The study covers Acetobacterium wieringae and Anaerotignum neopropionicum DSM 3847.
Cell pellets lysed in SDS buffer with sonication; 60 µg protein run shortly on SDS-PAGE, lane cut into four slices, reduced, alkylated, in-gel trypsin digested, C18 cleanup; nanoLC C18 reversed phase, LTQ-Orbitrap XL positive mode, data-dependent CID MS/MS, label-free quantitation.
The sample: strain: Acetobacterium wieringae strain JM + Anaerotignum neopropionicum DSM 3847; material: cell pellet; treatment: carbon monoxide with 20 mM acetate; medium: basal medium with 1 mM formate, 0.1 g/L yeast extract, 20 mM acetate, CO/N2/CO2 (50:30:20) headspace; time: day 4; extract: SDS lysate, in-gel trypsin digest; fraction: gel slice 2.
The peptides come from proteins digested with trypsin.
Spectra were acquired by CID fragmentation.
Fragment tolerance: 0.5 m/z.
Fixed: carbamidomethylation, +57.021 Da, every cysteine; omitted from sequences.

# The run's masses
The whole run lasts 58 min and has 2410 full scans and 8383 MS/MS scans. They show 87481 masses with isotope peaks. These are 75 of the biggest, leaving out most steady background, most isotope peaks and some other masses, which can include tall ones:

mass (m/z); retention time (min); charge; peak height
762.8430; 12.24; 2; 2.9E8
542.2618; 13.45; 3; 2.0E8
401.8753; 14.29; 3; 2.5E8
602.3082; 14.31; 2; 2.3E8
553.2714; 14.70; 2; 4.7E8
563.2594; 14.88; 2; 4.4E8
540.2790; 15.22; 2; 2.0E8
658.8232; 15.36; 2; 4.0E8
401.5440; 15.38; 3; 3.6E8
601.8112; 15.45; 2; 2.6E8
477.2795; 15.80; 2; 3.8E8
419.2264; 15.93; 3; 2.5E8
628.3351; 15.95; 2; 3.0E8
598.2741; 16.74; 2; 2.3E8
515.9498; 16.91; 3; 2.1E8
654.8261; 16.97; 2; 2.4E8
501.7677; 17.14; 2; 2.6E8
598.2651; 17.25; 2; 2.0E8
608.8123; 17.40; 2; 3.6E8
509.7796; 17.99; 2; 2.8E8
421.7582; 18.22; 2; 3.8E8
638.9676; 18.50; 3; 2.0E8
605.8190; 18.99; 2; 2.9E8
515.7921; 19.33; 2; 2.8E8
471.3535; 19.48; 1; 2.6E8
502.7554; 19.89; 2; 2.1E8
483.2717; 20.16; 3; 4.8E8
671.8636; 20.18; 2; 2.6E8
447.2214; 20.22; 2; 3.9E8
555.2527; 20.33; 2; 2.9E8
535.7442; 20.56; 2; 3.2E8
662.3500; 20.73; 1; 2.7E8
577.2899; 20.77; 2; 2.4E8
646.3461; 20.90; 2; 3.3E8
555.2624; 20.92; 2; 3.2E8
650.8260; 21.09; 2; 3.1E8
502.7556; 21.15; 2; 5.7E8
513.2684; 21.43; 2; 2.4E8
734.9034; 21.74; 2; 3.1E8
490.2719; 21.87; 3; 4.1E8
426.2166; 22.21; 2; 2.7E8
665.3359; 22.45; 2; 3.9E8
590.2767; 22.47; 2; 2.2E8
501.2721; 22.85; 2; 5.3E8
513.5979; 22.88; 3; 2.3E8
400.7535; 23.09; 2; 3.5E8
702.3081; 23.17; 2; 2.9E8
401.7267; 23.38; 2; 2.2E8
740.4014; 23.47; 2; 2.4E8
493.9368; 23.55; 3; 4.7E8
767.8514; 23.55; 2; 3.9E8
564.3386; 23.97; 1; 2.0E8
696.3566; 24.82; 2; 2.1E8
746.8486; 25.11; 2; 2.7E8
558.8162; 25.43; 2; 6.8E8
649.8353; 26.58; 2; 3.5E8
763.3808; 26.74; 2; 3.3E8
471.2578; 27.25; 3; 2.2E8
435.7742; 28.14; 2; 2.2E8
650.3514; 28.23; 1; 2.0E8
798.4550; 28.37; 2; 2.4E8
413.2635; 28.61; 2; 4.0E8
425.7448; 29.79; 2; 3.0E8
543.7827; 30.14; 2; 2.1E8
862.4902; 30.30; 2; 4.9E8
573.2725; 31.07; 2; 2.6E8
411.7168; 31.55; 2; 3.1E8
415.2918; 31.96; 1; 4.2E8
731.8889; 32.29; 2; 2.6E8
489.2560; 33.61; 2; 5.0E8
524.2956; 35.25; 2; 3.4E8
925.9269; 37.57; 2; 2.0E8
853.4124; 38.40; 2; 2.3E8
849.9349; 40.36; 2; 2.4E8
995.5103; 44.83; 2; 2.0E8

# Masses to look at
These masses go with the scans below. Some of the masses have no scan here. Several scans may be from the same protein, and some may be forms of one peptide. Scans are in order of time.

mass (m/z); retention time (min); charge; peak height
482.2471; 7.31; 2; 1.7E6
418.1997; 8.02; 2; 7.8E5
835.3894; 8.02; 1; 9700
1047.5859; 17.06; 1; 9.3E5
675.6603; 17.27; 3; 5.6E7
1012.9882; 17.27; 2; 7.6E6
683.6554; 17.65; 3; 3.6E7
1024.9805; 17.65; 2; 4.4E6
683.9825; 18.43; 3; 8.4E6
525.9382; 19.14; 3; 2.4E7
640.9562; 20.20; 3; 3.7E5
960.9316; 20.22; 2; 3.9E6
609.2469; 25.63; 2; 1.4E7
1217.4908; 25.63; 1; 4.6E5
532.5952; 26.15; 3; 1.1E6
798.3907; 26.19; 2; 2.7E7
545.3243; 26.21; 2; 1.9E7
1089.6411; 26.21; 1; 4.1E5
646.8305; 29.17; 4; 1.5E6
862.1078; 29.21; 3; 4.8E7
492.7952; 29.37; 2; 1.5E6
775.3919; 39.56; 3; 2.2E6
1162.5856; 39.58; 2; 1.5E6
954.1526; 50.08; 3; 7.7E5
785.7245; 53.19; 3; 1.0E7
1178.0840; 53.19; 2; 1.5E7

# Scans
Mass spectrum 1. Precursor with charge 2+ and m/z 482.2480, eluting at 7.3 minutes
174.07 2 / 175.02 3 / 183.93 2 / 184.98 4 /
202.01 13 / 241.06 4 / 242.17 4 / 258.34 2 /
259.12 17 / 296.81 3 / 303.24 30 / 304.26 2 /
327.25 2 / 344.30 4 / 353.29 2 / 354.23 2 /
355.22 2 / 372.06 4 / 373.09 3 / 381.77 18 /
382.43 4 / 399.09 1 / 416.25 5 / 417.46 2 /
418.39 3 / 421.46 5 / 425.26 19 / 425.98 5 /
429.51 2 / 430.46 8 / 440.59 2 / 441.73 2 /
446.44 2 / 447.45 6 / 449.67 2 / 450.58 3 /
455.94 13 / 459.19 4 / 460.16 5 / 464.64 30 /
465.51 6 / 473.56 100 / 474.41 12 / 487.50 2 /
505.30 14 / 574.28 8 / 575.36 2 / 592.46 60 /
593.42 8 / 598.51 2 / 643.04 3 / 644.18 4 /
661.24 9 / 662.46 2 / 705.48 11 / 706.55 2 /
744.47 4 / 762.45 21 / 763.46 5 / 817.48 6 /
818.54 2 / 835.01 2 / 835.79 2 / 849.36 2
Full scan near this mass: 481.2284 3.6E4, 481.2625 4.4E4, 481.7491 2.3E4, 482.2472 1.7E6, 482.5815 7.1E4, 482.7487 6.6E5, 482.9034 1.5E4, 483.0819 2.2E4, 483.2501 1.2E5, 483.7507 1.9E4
Assigned peaks:
precursor-H2O++: 473.56
y5: 592.46
y2: 303.24
y7: 762.45
y8++: 425.26
y7++: 381.77
b3: 259.12
y4: 505.30
b2: 202.01
y6: 705.48
b7: 661.24
y5 isotope: 593.42
y5-H2O: 574.28
b8: 817.48
y7 isotope: 763.46
b5: 459.19
b2-NH3: 184.98
b7-NH3: 644.18
b3-H2O: 241.06
y7-H2O: 744.47
y3: 418.39
y8: 849.36
b4-NH3: 355.22
y6 isotope: 706.55
b8 isotope: 818.54
Rank 1: NSGLSSDRK - 99%
Protein: Clostridial hydrophobic W (FXB42_00070, A0A5D0WVC5)

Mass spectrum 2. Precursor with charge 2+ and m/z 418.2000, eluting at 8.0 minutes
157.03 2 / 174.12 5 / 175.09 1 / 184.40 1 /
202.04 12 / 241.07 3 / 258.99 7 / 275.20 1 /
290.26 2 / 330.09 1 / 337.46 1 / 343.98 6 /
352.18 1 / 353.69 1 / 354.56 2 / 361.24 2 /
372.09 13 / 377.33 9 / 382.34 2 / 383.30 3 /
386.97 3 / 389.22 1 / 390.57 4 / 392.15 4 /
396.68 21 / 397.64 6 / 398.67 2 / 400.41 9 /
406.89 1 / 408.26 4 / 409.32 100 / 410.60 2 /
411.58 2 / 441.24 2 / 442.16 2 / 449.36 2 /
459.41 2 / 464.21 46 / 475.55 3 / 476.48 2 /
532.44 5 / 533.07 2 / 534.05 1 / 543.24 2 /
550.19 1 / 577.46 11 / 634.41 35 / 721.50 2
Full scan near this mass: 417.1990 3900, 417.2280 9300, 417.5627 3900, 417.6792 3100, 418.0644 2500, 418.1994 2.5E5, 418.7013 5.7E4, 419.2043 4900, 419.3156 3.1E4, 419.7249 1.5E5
Against scan 1, the neutral mass is about 128.10 Da lighter. Recurring here: that scan's b2, b3 and b5. Shifted by that mass: scan 1's y3 to 290.26 (y2 here), y4 to 377.33 (y3 here), y5 to 464.21 (y4 here), y6 to 577.46 (y5 here), y7 to 634.41 (y6 here).
Assigned peaks:
precursor-H2O++: 409.32
y4: 464.21
y6: 634.41
b4: 372.09
b2: 202.04
y5: 577.46
y3: 377.33
b3: 258.99
a2: 174.12
b3-H2O: 241.07
y7++: 361.24
b5: 459.41
b5-H2O: 441.24
y2: 290.26
Rank 1: NSGLSSDR - 99%
Protein: Clostridial hydrophobic W (FXB42_00070, A0A5D0WVC5)

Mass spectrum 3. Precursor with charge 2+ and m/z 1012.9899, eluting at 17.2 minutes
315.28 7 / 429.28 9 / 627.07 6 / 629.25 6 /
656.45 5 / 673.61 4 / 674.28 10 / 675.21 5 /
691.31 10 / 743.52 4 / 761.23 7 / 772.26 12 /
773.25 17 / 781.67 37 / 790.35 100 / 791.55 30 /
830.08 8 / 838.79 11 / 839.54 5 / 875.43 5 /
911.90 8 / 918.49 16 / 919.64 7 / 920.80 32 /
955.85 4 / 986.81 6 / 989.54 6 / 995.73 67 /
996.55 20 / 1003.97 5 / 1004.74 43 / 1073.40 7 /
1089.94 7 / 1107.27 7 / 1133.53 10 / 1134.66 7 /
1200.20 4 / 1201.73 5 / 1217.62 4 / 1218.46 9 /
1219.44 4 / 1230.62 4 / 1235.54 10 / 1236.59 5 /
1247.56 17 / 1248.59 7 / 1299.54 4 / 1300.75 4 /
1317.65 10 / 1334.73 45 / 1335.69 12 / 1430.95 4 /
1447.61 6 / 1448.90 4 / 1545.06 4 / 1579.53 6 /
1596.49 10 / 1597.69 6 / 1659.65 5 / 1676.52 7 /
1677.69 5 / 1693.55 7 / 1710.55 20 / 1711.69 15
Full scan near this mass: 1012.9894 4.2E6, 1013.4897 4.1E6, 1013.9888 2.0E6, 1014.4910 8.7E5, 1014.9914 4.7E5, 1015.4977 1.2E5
Assigned peaks:
y7: 790.35
y12: 1334.73
y14++: 781.67
y16++: 920.80
y7-NH3: 773.25
y11: 1247.56
y8: 918.49
y7-H2O or y14-H2O++: 772.26
y12 isotope: 1335.69
y15++: 838.79
b11: 1235.54
y12-NH3: 1317.65
y10: 1133.53
b6-NH3: 674.28
b6: 691.31
b11-NH3: 1218.46
y4: 429.28
y15-H2O++: 830.08
y11 isotope: 1248.59
y10 isotope: 1134.66
y3: 315.28
y8 isotope: 919.64
b7-NH3: 761.23
y13: 1447.61
precursor-H2O++: 1003.97
b11 isotope: 1236.59
b8-NH3: 875.43
b6-NH3 isotope: 675.21
b11-H2O: 1217.62
y17++: 955.85
y11-NH3: 1230.62
b11-NH3 isotope: 1219.44
Rank 1: NAYDNLSNNTKPTYNPAK - 99%
Protein: Clostridial hydrophobic W (FXB42_00070, A0A5D0WVC5)

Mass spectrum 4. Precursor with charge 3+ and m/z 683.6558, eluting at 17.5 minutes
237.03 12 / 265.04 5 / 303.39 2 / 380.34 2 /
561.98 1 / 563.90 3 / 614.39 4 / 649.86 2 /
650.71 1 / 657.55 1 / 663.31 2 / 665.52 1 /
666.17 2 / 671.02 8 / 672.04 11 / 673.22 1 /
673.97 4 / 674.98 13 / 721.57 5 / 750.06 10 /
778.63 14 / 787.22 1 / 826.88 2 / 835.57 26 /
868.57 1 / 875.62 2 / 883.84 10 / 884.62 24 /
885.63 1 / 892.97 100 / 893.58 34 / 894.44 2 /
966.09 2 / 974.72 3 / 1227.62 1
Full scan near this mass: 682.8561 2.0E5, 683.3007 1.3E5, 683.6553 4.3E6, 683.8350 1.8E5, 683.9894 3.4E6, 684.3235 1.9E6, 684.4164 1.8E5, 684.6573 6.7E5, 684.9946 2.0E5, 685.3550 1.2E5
Assigned peaks:
y17++: 892.97
y16++: 835.57
y15++: 778.63
a2: 237.03
y14++: 750.06
y17-H2O++: 883.84
y12++: 671.02
y13++: 721.57
b2: 265.04
y11++: 614.39
y18++: 974.72
y10++: 563.90
y11: 1227.62
Rank 1: TYDNGGTITYNSGLSSDRK - 99%
Protein: Clostridial hydrophobic W (FXB42_00070, A0A5D0WVC5)

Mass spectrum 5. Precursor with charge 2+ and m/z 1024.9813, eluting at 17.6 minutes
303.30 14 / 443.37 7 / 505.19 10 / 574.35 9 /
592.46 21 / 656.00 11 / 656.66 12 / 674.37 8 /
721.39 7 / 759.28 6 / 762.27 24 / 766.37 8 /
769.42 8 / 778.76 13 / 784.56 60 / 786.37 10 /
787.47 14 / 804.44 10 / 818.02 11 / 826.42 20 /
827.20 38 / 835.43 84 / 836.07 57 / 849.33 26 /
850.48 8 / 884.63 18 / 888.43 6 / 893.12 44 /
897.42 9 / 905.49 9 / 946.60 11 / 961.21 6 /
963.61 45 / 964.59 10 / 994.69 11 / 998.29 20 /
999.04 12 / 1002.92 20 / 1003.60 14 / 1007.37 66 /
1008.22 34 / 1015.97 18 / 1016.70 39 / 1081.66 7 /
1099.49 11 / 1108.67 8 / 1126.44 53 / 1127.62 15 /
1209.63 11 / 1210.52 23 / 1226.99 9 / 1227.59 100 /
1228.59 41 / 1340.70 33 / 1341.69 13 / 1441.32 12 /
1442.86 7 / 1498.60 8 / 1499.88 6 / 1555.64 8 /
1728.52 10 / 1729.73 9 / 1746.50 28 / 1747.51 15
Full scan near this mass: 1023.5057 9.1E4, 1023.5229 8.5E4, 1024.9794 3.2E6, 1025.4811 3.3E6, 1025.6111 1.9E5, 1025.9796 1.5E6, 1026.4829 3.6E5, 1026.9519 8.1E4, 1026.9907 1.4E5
The same neutral mass as scan 4, at another charge and at about the same time. The peaks in common include scan 4's y11, y13++, y16++ and y17++.
Assigned peaks:
y11: 1227.59
y16++: 835.43
y10: 1126.44
y9: 963.61
y17++: 893.12
y11 isotope: 1228.59
y12: 1340.70
b17: 1746.50
y8: 849.33
y7: 762.27
y11-NH3: 1210.52
y5: 592.46
y16-H2O++: 826.42
precursor-H2O++: 1015.97
b17 isotope: 1747.51
y10 isotope: 1127.62
y2: 303.30
y12 isotope: 1341.69
y11-H2O: 1209.63
y9 isotope: 964.59
y4: 505.19
b8-H2O: 804.44
y5-H2O: 574.35
b9-H2O: 905.49
y15: 1555.64
y15-H2O++: 769.42
y8 isotope: 850.48
y14: 1498.60
y13++: 721.39
Rank 1: TYDNGGTITYNSGLSSDRK - 99%
Protein: Clostridial hydrophobic W (FXB42_00070, A0A5D0WVC5)

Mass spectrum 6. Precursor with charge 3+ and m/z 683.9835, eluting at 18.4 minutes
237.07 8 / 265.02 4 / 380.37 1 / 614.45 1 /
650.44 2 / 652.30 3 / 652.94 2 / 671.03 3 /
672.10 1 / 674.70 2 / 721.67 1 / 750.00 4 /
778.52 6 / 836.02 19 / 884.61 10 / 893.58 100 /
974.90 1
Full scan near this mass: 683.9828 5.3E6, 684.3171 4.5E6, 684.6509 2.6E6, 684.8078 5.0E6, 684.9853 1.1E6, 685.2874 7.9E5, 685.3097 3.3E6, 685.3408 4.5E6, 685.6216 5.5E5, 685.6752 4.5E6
Compared with scan 4, the neutral mass is about 0.98 Da heavier. Recurring here: scan 4's b2, y12++, y14++, y15++ and y16++.
Assigned peaks:
y17++: 893.58
y16++: 836.02
y17-H2O++: 884.61
a2: 237.07
y15++: 778.52
y14++: 750.00
b2: 265.02
y12++: 671.03
Rank 1: TYDN(deam)GGTITYNSGLSSDRK - 85%
Protein: Clostridial hydrophobic W (FXB42_00070, A0A5D0WVC5)

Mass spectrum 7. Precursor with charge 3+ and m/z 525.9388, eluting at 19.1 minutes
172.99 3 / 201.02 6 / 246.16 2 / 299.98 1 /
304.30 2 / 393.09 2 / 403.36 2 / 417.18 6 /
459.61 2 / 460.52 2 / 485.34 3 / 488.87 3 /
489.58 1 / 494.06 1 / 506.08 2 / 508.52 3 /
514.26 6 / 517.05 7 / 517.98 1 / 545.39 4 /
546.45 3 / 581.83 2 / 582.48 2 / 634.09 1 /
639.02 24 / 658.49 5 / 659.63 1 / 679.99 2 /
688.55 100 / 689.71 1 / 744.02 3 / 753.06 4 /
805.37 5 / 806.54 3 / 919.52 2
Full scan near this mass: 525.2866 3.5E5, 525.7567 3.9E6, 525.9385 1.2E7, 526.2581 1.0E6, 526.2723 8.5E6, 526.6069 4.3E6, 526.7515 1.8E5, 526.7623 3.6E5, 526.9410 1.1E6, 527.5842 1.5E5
Assigned peaks:
y13++: 688.55
y12++: 639.02
b2: 201.02
y5: 545.39
y14++: 753.06
a2: 172.99
b5: 485.34
y14-H2O++: 744.02
y9++: 488.87
y8++: 460.52
y8: 919.52
Rank 1: AEVNADGVKFETAPK - 99%
Protein: Clostridial hydrophobic W (FXB42_00070, A0A5D0WVC5)

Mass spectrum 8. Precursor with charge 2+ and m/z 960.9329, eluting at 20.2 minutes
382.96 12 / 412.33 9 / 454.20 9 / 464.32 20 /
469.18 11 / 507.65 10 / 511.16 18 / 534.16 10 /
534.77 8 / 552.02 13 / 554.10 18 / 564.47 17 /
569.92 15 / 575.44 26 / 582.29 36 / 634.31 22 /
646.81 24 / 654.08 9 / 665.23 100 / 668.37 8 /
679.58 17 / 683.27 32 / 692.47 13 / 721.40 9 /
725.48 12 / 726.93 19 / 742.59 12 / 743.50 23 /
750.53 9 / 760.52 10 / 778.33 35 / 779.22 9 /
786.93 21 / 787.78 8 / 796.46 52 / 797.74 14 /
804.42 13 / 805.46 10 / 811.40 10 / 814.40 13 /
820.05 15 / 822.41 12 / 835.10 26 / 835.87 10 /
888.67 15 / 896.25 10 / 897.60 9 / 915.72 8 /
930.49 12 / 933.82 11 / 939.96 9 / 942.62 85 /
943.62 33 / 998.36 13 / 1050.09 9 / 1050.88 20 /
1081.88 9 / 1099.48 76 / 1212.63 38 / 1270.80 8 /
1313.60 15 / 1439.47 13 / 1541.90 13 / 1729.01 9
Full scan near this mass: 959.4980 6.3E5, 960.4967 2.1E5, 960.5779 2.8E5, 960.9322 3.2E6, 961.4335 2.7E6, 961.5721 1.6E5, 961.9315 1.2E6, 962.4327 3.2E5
Compared with scan 5, this peptide measures about 128.10 Da lighter. Shifted by that mass: that scan's y5 to 464.32 (y4 here), y7 to 634.31 (y6 here), y8 to 721.40 (y7 here), y10 to 998.36 (y9 here), y11 to 1099.48 (y10 here).
Assigned peaks:
y10: 1099.48
y11: 1212.63
y6: 634.31
y4: 464.32
y16-H2O++: 820.05
y12: 1313.60
y9: 998.36
b8-H2O: 804.42
b8: 822.41
b5-NH3: 534.16
y7: 721.40
b10-H2O++: 534.77
Rank 1: TYDNGGTITYNSGLSSDR - 99%
Protein: Clostridial hydrophobic W (FXB42_00070, A0A5D0WVC5)

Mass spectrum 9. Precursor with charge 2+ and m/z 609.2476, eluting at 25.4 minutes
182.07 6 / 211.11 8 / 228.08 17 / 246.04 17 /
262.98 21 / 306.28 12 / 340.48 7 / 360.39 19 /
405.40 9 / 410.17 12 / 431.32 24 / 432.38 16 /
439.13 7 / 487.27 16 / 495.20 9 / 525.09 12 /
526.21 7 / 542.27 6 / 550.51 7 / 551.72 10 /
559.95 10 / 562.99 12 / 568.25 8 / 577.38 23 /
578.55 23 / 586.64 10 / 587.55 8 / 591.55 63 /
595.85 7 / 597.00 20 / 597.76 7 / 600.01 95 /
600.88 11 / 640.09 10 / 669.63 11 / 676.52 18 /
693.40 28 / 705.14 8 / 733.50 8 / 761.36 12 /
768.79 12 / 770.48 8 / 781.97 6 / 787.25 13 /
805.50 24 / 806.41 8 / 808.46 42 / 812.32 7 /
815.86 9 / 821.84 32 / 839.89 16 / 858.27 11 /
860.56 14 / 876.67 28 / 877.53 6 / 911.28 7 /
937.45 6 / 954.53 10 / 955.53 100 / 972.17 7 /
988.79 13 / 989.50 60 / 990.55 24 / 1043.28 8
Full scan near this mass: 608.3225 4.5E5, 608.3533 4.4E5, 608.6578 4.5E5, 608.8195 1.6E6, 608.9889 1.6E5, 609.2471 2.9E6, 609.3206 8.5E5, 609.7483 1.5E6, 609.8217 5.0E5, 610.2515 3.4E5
Assigned peaks:
y8: 955.53
precursor-H2O++: 600.01
y7: 808.46
y6: 693.40
y4: 431.32
b2: 262.98
y3: 360.39
y2 or b2-NH3: 246.04
b6: 787.25
b3: 410.17
b4: 525.09
b7: 858.27
b8-H2O: 954.53
b5: 640.09
b9: 1043.28
y8-H2O: 937.45
Rank 1: DM(ox)FDDFANAR - 99%
Protein: Clostridial hydrophobic W (FXB42_00070, A0A5D0WVC5)

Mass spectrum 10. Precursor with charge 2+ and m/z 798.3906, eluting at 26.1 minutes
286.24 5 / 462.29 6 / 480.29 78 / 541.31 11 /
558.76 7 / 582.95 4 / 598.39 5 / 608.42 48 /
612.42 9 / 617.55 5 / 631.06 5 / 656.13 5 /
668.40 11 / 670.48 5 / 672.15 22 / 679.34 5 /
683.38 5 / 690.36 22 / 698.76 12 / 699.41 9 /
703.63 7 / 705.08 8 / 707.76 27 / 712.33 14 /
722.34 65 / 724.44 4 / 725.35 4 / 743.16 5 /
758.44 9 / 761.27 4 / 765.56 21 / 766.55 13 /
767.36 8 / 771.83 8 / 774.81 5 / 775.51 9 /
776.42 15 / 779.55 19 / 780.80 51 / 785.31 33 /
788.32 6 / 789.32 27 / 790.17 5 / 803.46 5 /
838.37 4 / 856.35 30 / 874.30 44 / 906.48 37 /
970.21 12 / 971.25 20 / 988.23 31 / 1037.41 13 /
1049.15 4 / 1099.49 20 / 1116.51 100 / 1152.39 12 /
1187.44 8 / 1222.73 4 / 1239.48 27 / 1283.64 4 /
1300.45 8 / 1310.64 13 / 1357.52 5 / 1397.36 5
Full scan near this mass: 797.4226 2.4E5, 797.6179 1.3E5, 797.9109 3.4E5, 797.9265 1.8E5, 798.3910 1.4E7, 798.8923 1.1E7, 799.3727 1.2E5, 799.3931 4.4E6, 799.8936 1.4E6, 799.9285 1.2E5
Assigned peaks:
b11: 1116.51
y5: 480.29
y7: 722.34
y6: 608.42
b9: 874.30
y9: 906.48
b8-H2O: 785.31
b10: 988.23
b9-H2O: 856.35
b15++: 707.76
y12: 1239.48
precursor-H2O++: 789.32
b7: 690.36
b7-H2O: 672.15
b11-NH3: 1099.49
y8-NH3: 776.42
y14++: 712.33
y13: 1310.64
y10: 1037.41
y11: 1152.39
b6-H2O: 541.31
y8-H2O or a8: 775.51
b13: 1300.45
y5-H2O: 462.29
b8: 803.46
b3: 286.24
b14: 1357.52
b13-NH3: 1283.64
Rank 1: TALASDMLANKPSGGY - 99%
Protein: Clostridial hydrophobic W (FXB42_00070, A0A5D0WVC5)

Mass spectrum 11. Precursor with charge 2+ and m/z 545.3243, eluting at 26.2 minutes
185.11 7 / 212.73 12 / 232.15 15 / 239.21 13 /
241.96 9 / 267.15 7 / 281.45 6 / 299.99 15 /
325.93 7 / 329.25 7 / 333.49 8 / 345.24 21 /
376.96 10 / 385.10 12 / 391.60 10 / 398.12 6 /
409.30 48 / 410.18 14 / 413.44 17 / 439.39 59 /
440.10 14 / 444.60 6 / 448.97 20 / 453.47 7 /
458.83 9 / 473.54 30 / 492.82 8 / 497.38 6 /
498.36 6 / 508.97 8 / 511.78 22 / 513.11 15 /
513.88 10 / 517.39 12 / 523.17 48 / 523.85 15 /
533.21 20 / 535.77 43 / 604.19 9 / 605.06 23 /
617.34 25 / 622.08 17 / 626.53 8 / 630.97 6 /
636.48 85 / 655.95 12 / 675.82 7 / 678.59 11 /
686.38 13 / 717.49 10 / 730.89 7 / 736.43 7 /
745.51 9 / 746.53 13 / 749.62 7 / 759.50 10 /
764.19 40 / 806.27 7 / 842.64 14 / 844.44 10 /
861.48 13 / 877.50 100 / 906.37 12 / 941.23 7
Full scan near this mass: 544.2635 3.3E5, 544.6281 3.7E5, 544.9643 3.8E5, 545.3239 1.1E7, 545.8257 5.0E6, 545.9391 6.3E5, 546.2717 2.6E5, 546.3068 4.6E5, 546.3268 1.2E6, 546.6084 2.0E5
Assigned peaks:
y7: 877.50
y5: 636.48
y7++: 439.39
y4: 473.54
b5: 617.34
y3: 345.24
y2: 232.15
b6: 745.51
a2: 185.11
Rank 1: IVIQYQLGR - 99%
Protein: Clostridial hydrophobic W (FXB42_00070, A0A5D0WVC5)

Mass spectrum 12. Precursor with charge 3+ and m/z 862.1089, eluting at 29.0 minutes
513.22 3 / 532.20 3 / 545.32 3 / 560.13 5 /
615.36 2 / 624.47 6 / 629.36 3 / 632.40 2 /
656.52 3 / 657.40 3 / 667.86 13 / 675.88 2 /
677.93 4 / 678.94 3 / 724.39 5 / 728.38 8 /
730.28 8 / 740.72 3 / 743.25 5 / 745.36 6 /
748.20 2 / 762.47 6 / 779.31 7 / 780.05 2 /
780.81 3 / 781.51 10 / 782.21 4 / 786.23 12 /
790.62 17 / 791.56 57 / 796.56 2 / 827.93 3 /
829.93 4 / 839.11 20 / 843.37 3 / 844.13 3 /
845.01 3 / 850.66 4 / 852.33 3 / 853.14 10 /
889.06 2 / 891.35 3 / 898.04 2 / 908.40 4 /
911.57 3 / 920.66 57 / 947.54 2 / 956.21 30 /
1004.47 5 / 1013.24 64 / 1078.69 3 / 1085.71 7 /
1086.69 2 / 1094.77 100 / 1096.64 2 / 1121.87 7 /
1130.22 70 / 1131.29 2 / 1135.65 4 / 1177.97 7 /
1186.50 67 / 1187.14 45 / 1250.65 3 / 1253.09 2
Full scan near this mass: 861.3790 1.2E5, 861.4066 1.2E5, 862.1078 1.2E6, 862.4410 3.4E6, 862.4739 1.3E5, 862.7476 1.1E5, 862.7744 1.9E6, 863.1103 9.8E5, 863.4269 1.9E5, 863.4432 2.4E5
Relative to scan 3, the neutral mass is about 559.34 Da heavier. Recurring here: scan 3's y7, y14++, y15++, y16++ and y17++. Moved by the same mass: that scan's b6 to 1250.65 (b11 here).
Assigned peaks:
y19++: 1094.77
y20++: 1130.22
y21++: 1186.50
y18++: 1013.24
y21+++: 791.56
y16++: 920.66
y17++: 956.21
y15++: 839.11
y7: 790.62
y12++: 667.86
y14++: 781.51
y19+++: 730.28
b7-NH3: 728.38
b7: 745.36
y11++: 624.47
b8: 908.40
b20++: 1135.65
b6-NH3: 657.40
b11: 1250.65
b16++: 898.04
Rank 1: LVLAYNAYDNLSNNTKPTYNPAK - 99%
Protein: Clostridial hydrophobic W (FXB42_00070, A0A5D0WVC5)

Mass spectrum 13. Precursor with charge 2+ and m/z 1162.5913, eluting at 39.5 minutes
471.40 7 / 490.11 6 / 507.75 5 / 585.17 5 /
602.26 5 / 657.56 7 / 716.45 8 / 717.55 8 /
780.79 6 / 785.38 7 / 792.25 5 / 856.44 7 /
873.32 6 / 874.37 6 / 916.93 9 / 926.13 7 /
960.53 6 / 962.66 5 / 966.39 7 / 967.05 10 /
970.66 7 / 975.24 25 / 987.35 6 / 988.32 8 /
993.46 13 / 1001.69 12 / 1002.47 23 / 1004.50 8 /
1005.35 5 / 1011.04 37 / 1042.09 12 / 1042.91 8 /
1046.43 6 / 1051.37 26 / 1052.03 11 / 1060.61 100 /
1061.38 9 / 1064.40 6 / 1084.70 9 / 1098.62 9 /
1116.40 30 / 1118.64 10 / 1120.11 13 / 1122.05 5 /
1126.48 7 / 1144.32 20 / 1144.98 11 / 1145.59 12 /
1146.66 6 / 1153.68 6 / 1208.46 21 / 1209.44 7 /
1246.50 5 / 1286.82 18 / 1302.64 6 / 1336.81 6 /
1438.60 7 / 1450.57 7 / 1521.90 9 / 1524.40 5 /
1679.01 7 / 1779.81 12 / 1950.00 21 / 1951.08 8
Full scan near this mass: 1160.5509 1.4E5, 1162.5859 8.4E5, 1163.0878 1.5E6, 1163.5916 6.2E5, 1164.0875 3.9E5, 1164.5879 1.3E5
Compared with scan 10, the neutral mass is about 728.40 Da heavier. Recurring here: scan 10's b10 and b11. Moved by the same mass: that scan's y5 to 1208.46 (y12 here), y7 to 1450.57 (y14 here).
Assigned peaks:
b22++: 1060.61
b21++ or y20-H2O++: 1011.04
b11: 1116.40
y12: 1208.46
b20: 1950.00
b18: 1779.81
y15: 1521.90
b11-H2O: 1098.62
b20 isotope: 1951.08
b10: 988.32
b9-H2O: 856.44
y14: 1450.57
y12 isotope: 1209.44
b8-H2O: 785.38
precursor-H2O++: 1153.68
a10: 960.53
Rank 1: TALASDMLANKPSGGYTTAVAVW - 99%
Protein: Clostridial hydrophobic W (FXB42_00070, A0A5D0WVC5)

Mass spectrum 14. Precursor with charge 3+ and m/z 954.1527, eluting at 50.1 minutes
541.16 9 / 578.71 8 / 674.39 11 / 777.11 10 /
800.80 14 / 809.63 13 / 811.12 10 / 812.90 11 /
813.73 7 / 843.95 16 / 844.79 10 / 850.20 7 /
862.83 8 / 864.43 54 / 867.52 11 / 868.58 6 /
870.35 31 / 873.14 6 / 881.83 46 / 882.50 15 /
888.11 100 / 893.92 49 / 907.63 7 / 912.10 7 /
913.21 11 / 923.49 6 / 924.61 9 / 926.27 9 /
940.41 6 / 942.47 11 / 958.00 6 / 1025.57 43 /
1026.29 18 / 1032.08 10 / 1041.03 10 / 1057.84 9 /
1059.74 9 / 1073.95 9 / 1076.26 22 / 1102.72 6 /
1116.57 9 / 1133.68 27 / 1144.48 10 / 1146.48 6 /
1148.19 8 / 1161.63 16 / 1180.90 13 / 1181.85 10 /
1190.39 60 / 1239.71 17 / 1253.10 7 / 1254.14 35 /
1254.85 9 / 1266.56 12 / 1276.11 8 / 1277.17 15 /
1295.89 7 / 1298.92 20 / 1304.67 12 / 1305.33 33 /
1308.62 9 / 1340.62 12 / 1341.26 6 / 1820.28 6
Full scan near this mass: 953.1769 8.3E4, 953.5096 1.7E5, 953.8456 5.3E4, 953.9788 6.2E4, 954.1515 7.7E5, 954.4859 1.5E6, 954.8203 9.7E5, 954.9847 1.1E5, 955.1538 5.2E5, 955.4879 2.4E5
Assigned peaks:
b22++: 1190.39
b25+++: 893.92
b19++: 1025.57
b23++: 1254.14
b24+++: 870.35
b21++: 1133.68
b20++: 1076.26
y24++: 1298.92
b25++: 1340.62
b24++: 1304.67
b14++: 777.11
y8: 924.61
b10-H2O: 1116.57
y12: 1308.62
b24-H2O++: 1295.89
y8-NH3: 907.63
Rank 1: TYLKSPSGHYPYASLGTLLTDIQTAY - 90%
Protein: Clostridial hydrophobic W (FXB42_00070, A0A5D0WVC5)

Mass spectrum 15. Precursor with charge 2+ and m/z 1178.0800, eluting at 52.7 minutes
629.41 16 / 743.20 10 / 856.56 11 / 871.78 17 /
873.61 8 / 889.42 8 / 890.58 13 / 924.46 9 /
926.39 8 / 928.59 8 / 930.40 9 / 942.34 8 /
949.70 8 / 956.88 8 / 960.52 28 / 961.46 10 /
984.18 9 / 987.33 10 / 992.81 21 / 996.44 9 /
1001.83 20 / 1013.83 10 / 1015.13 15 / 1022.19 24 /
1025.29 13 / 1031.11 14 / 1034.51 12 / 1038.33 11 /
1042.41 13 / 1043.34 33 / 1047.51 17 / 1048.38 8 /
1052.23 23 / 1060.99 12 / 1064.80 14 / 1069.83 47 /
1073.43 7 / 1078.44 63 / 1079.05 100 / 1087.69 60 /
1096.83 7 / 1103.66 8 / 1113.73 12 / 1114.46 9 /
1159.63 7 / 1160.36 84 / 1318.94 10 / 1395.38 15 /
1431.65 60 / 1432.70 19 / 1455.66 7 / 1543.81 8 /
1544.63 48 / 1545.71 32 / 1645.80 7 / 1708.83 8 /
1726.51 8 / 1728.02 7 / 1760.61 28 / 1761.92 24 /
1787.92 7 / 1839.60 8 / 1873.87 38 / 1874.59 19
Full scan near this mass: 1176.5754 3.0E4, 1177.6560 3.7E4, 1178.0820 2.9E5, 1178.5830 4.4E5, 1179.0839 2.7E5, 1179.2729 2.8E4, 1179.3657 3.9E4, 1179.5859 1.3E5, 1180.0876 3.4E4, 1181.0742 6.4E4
Compared with scan 14, the neutral mass is about 505.29 Da lighter. Shared peaks include scan 14's y8. Moved by the same mass, divided by the ion's charge: that scan's b24++ to 1052.23 (b20++ here), b25++ to 1087.69 (b21++ here).
Assigned peaks:
b11: 1160.36
b14: 1431.65
b21++: 1087.69
b15: 1544.63
b18: 1873.87
b15 isotope: 1545.71
b17: 1760.61
b9: 960.52
b20++: 1052.23
b14 isotope: 1432.70
b10: 1047.51
b6: 629.41
y19++: 1042.41
y18++: 1013.83
b9 isotope: 961.46
y8: 924.46
b8: 889.42
b9-H2O: 942.34
y16-H2O: 1708.83
b10 isotope: 1048.38
b16: 1645.80
Rank 1: SPSGHYPYASLGTLLTDIQTAY - 99%
Protein: Clostridial hydrophobic W (FXB42_00070, A0A5D0WVC5)

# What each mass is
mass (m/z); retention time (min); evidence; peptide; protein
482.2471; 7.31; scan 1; NSGLSSDRK; Clostridial hydrophobic W (A0A5D0WVC5)
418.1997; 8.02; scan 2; NSGLSSDR; Clostridial hydrophobic W (A0A5D0WVC5)
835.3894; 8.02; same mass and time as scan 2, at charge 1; NSGLSSDR; Clostridial hydrophobic W (A0A5D0WVC5)
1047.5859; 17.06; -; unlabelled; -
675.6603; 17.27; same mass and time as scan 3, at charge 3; NAYDNLSNNTKPTYNPAK; Clostridial hydrophobic W (A0A5D0WVC5)
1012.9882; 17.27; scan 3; NAYDNLSNNTKPTYNPAK; Clostridial hydrophobic W (A0A5D0WVC5)
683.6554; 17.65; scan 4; TYDNGGTITYNSGLSSDRK; Clostridial hydrophobic W (A0A5D0WVC5)
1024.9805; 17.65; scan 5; TYDNGGTITYNSGLSSDRK; Clostridial hydrophobic W (A0A5D0WVC5)
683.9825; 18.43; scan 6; TYDN(deam)GGTITYNSGLSSDRK; Clostridial hydrophobic W (A0A5D0WVC5)
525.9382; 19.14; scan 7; AEVNADGVKFETAPK; Clostridial hydrophobic W (A0A5D0WVC5)
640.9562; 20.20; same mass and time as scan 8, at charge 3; TYDNGGTITYNSGLSSDR; Clostridial hydrophobic W (A0A5D0WVC5)
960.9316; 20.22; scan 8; TYDNGGTITYNSGLSSDR; Clostridial hydrophobic W (A0A5D0WVC5)
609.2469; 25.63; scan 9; DM(ox)FDDFANAR; Clostridial hydrophobic W (A0A5D0WVC5)
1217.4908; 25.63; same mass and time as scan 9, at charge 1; DM(ox)FDDFANAR; Clostridial hydrophobic W (A0A5D0WVC5)
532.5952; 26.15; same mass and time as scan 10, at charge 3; TALASDMLANKPSGGY; Clostridial hydrophobic W (A0A5D0WVC5)
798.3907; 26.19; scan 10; TALASDMLANKPSGGY; Clostridial hydrophobic W (A0A5D0WVC5)
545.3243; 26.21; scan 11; IVIQYQLGR; Clostridial hydrophobic W (A0A5D0WVC5)
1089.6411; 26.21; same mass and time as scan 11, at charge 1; IVIQYQLGR; Clostridial hydrophobic W (A0A5D0WVC5)
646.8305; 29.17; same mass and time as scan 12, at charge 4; LVLAYNAYDNLSNNTKPTYNPAK; Clostridial hydrophobic W (A0A5D0WVC5)
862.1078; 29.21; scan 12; LVLAYNAYDNLSNNTKPTYNPAK; Clostridial hydrophobic W (A0A5D0WVC5)
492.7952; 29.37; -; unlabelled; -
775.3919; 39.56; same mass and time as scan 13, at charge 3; TALASDMLANKPSGGYTTAVAVW; Clostridial hydrophobic W (A0A5D0WVC5)
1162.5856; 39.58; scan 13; TALASDMLANKPSGGYTTAVAVW; Clostridial hydrophobic W (A0A5D0WVC5)
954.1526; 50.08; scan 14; TYLKSPSGHYPYASLGTLLTDIQTAY; Clostridial hydrophobic W (A0A5D0WVC5)
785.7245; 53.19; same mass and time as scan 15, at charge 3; SPSGHYPYASLGTLLTDIQTAY; Clostridial hydrophobic W (A0A5D0WVC5)
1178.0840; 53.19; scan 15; SPSGHYPYASLGTLLTDIQTAY; Clostridial hydrophobic W (A0A5D0WVC5)

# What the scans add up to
- Scans 1, 2, 3, 4, 5, 6, 7, 8, 9, 10, 11, 12, 13, 14 and 15: 13 peptides of Clostridial hydrophobic W (FXB42_00070, A0A5D0WVC5). These scans cover residues 373-387, 458-518, 565-587 and 593-618 of its 621 residues.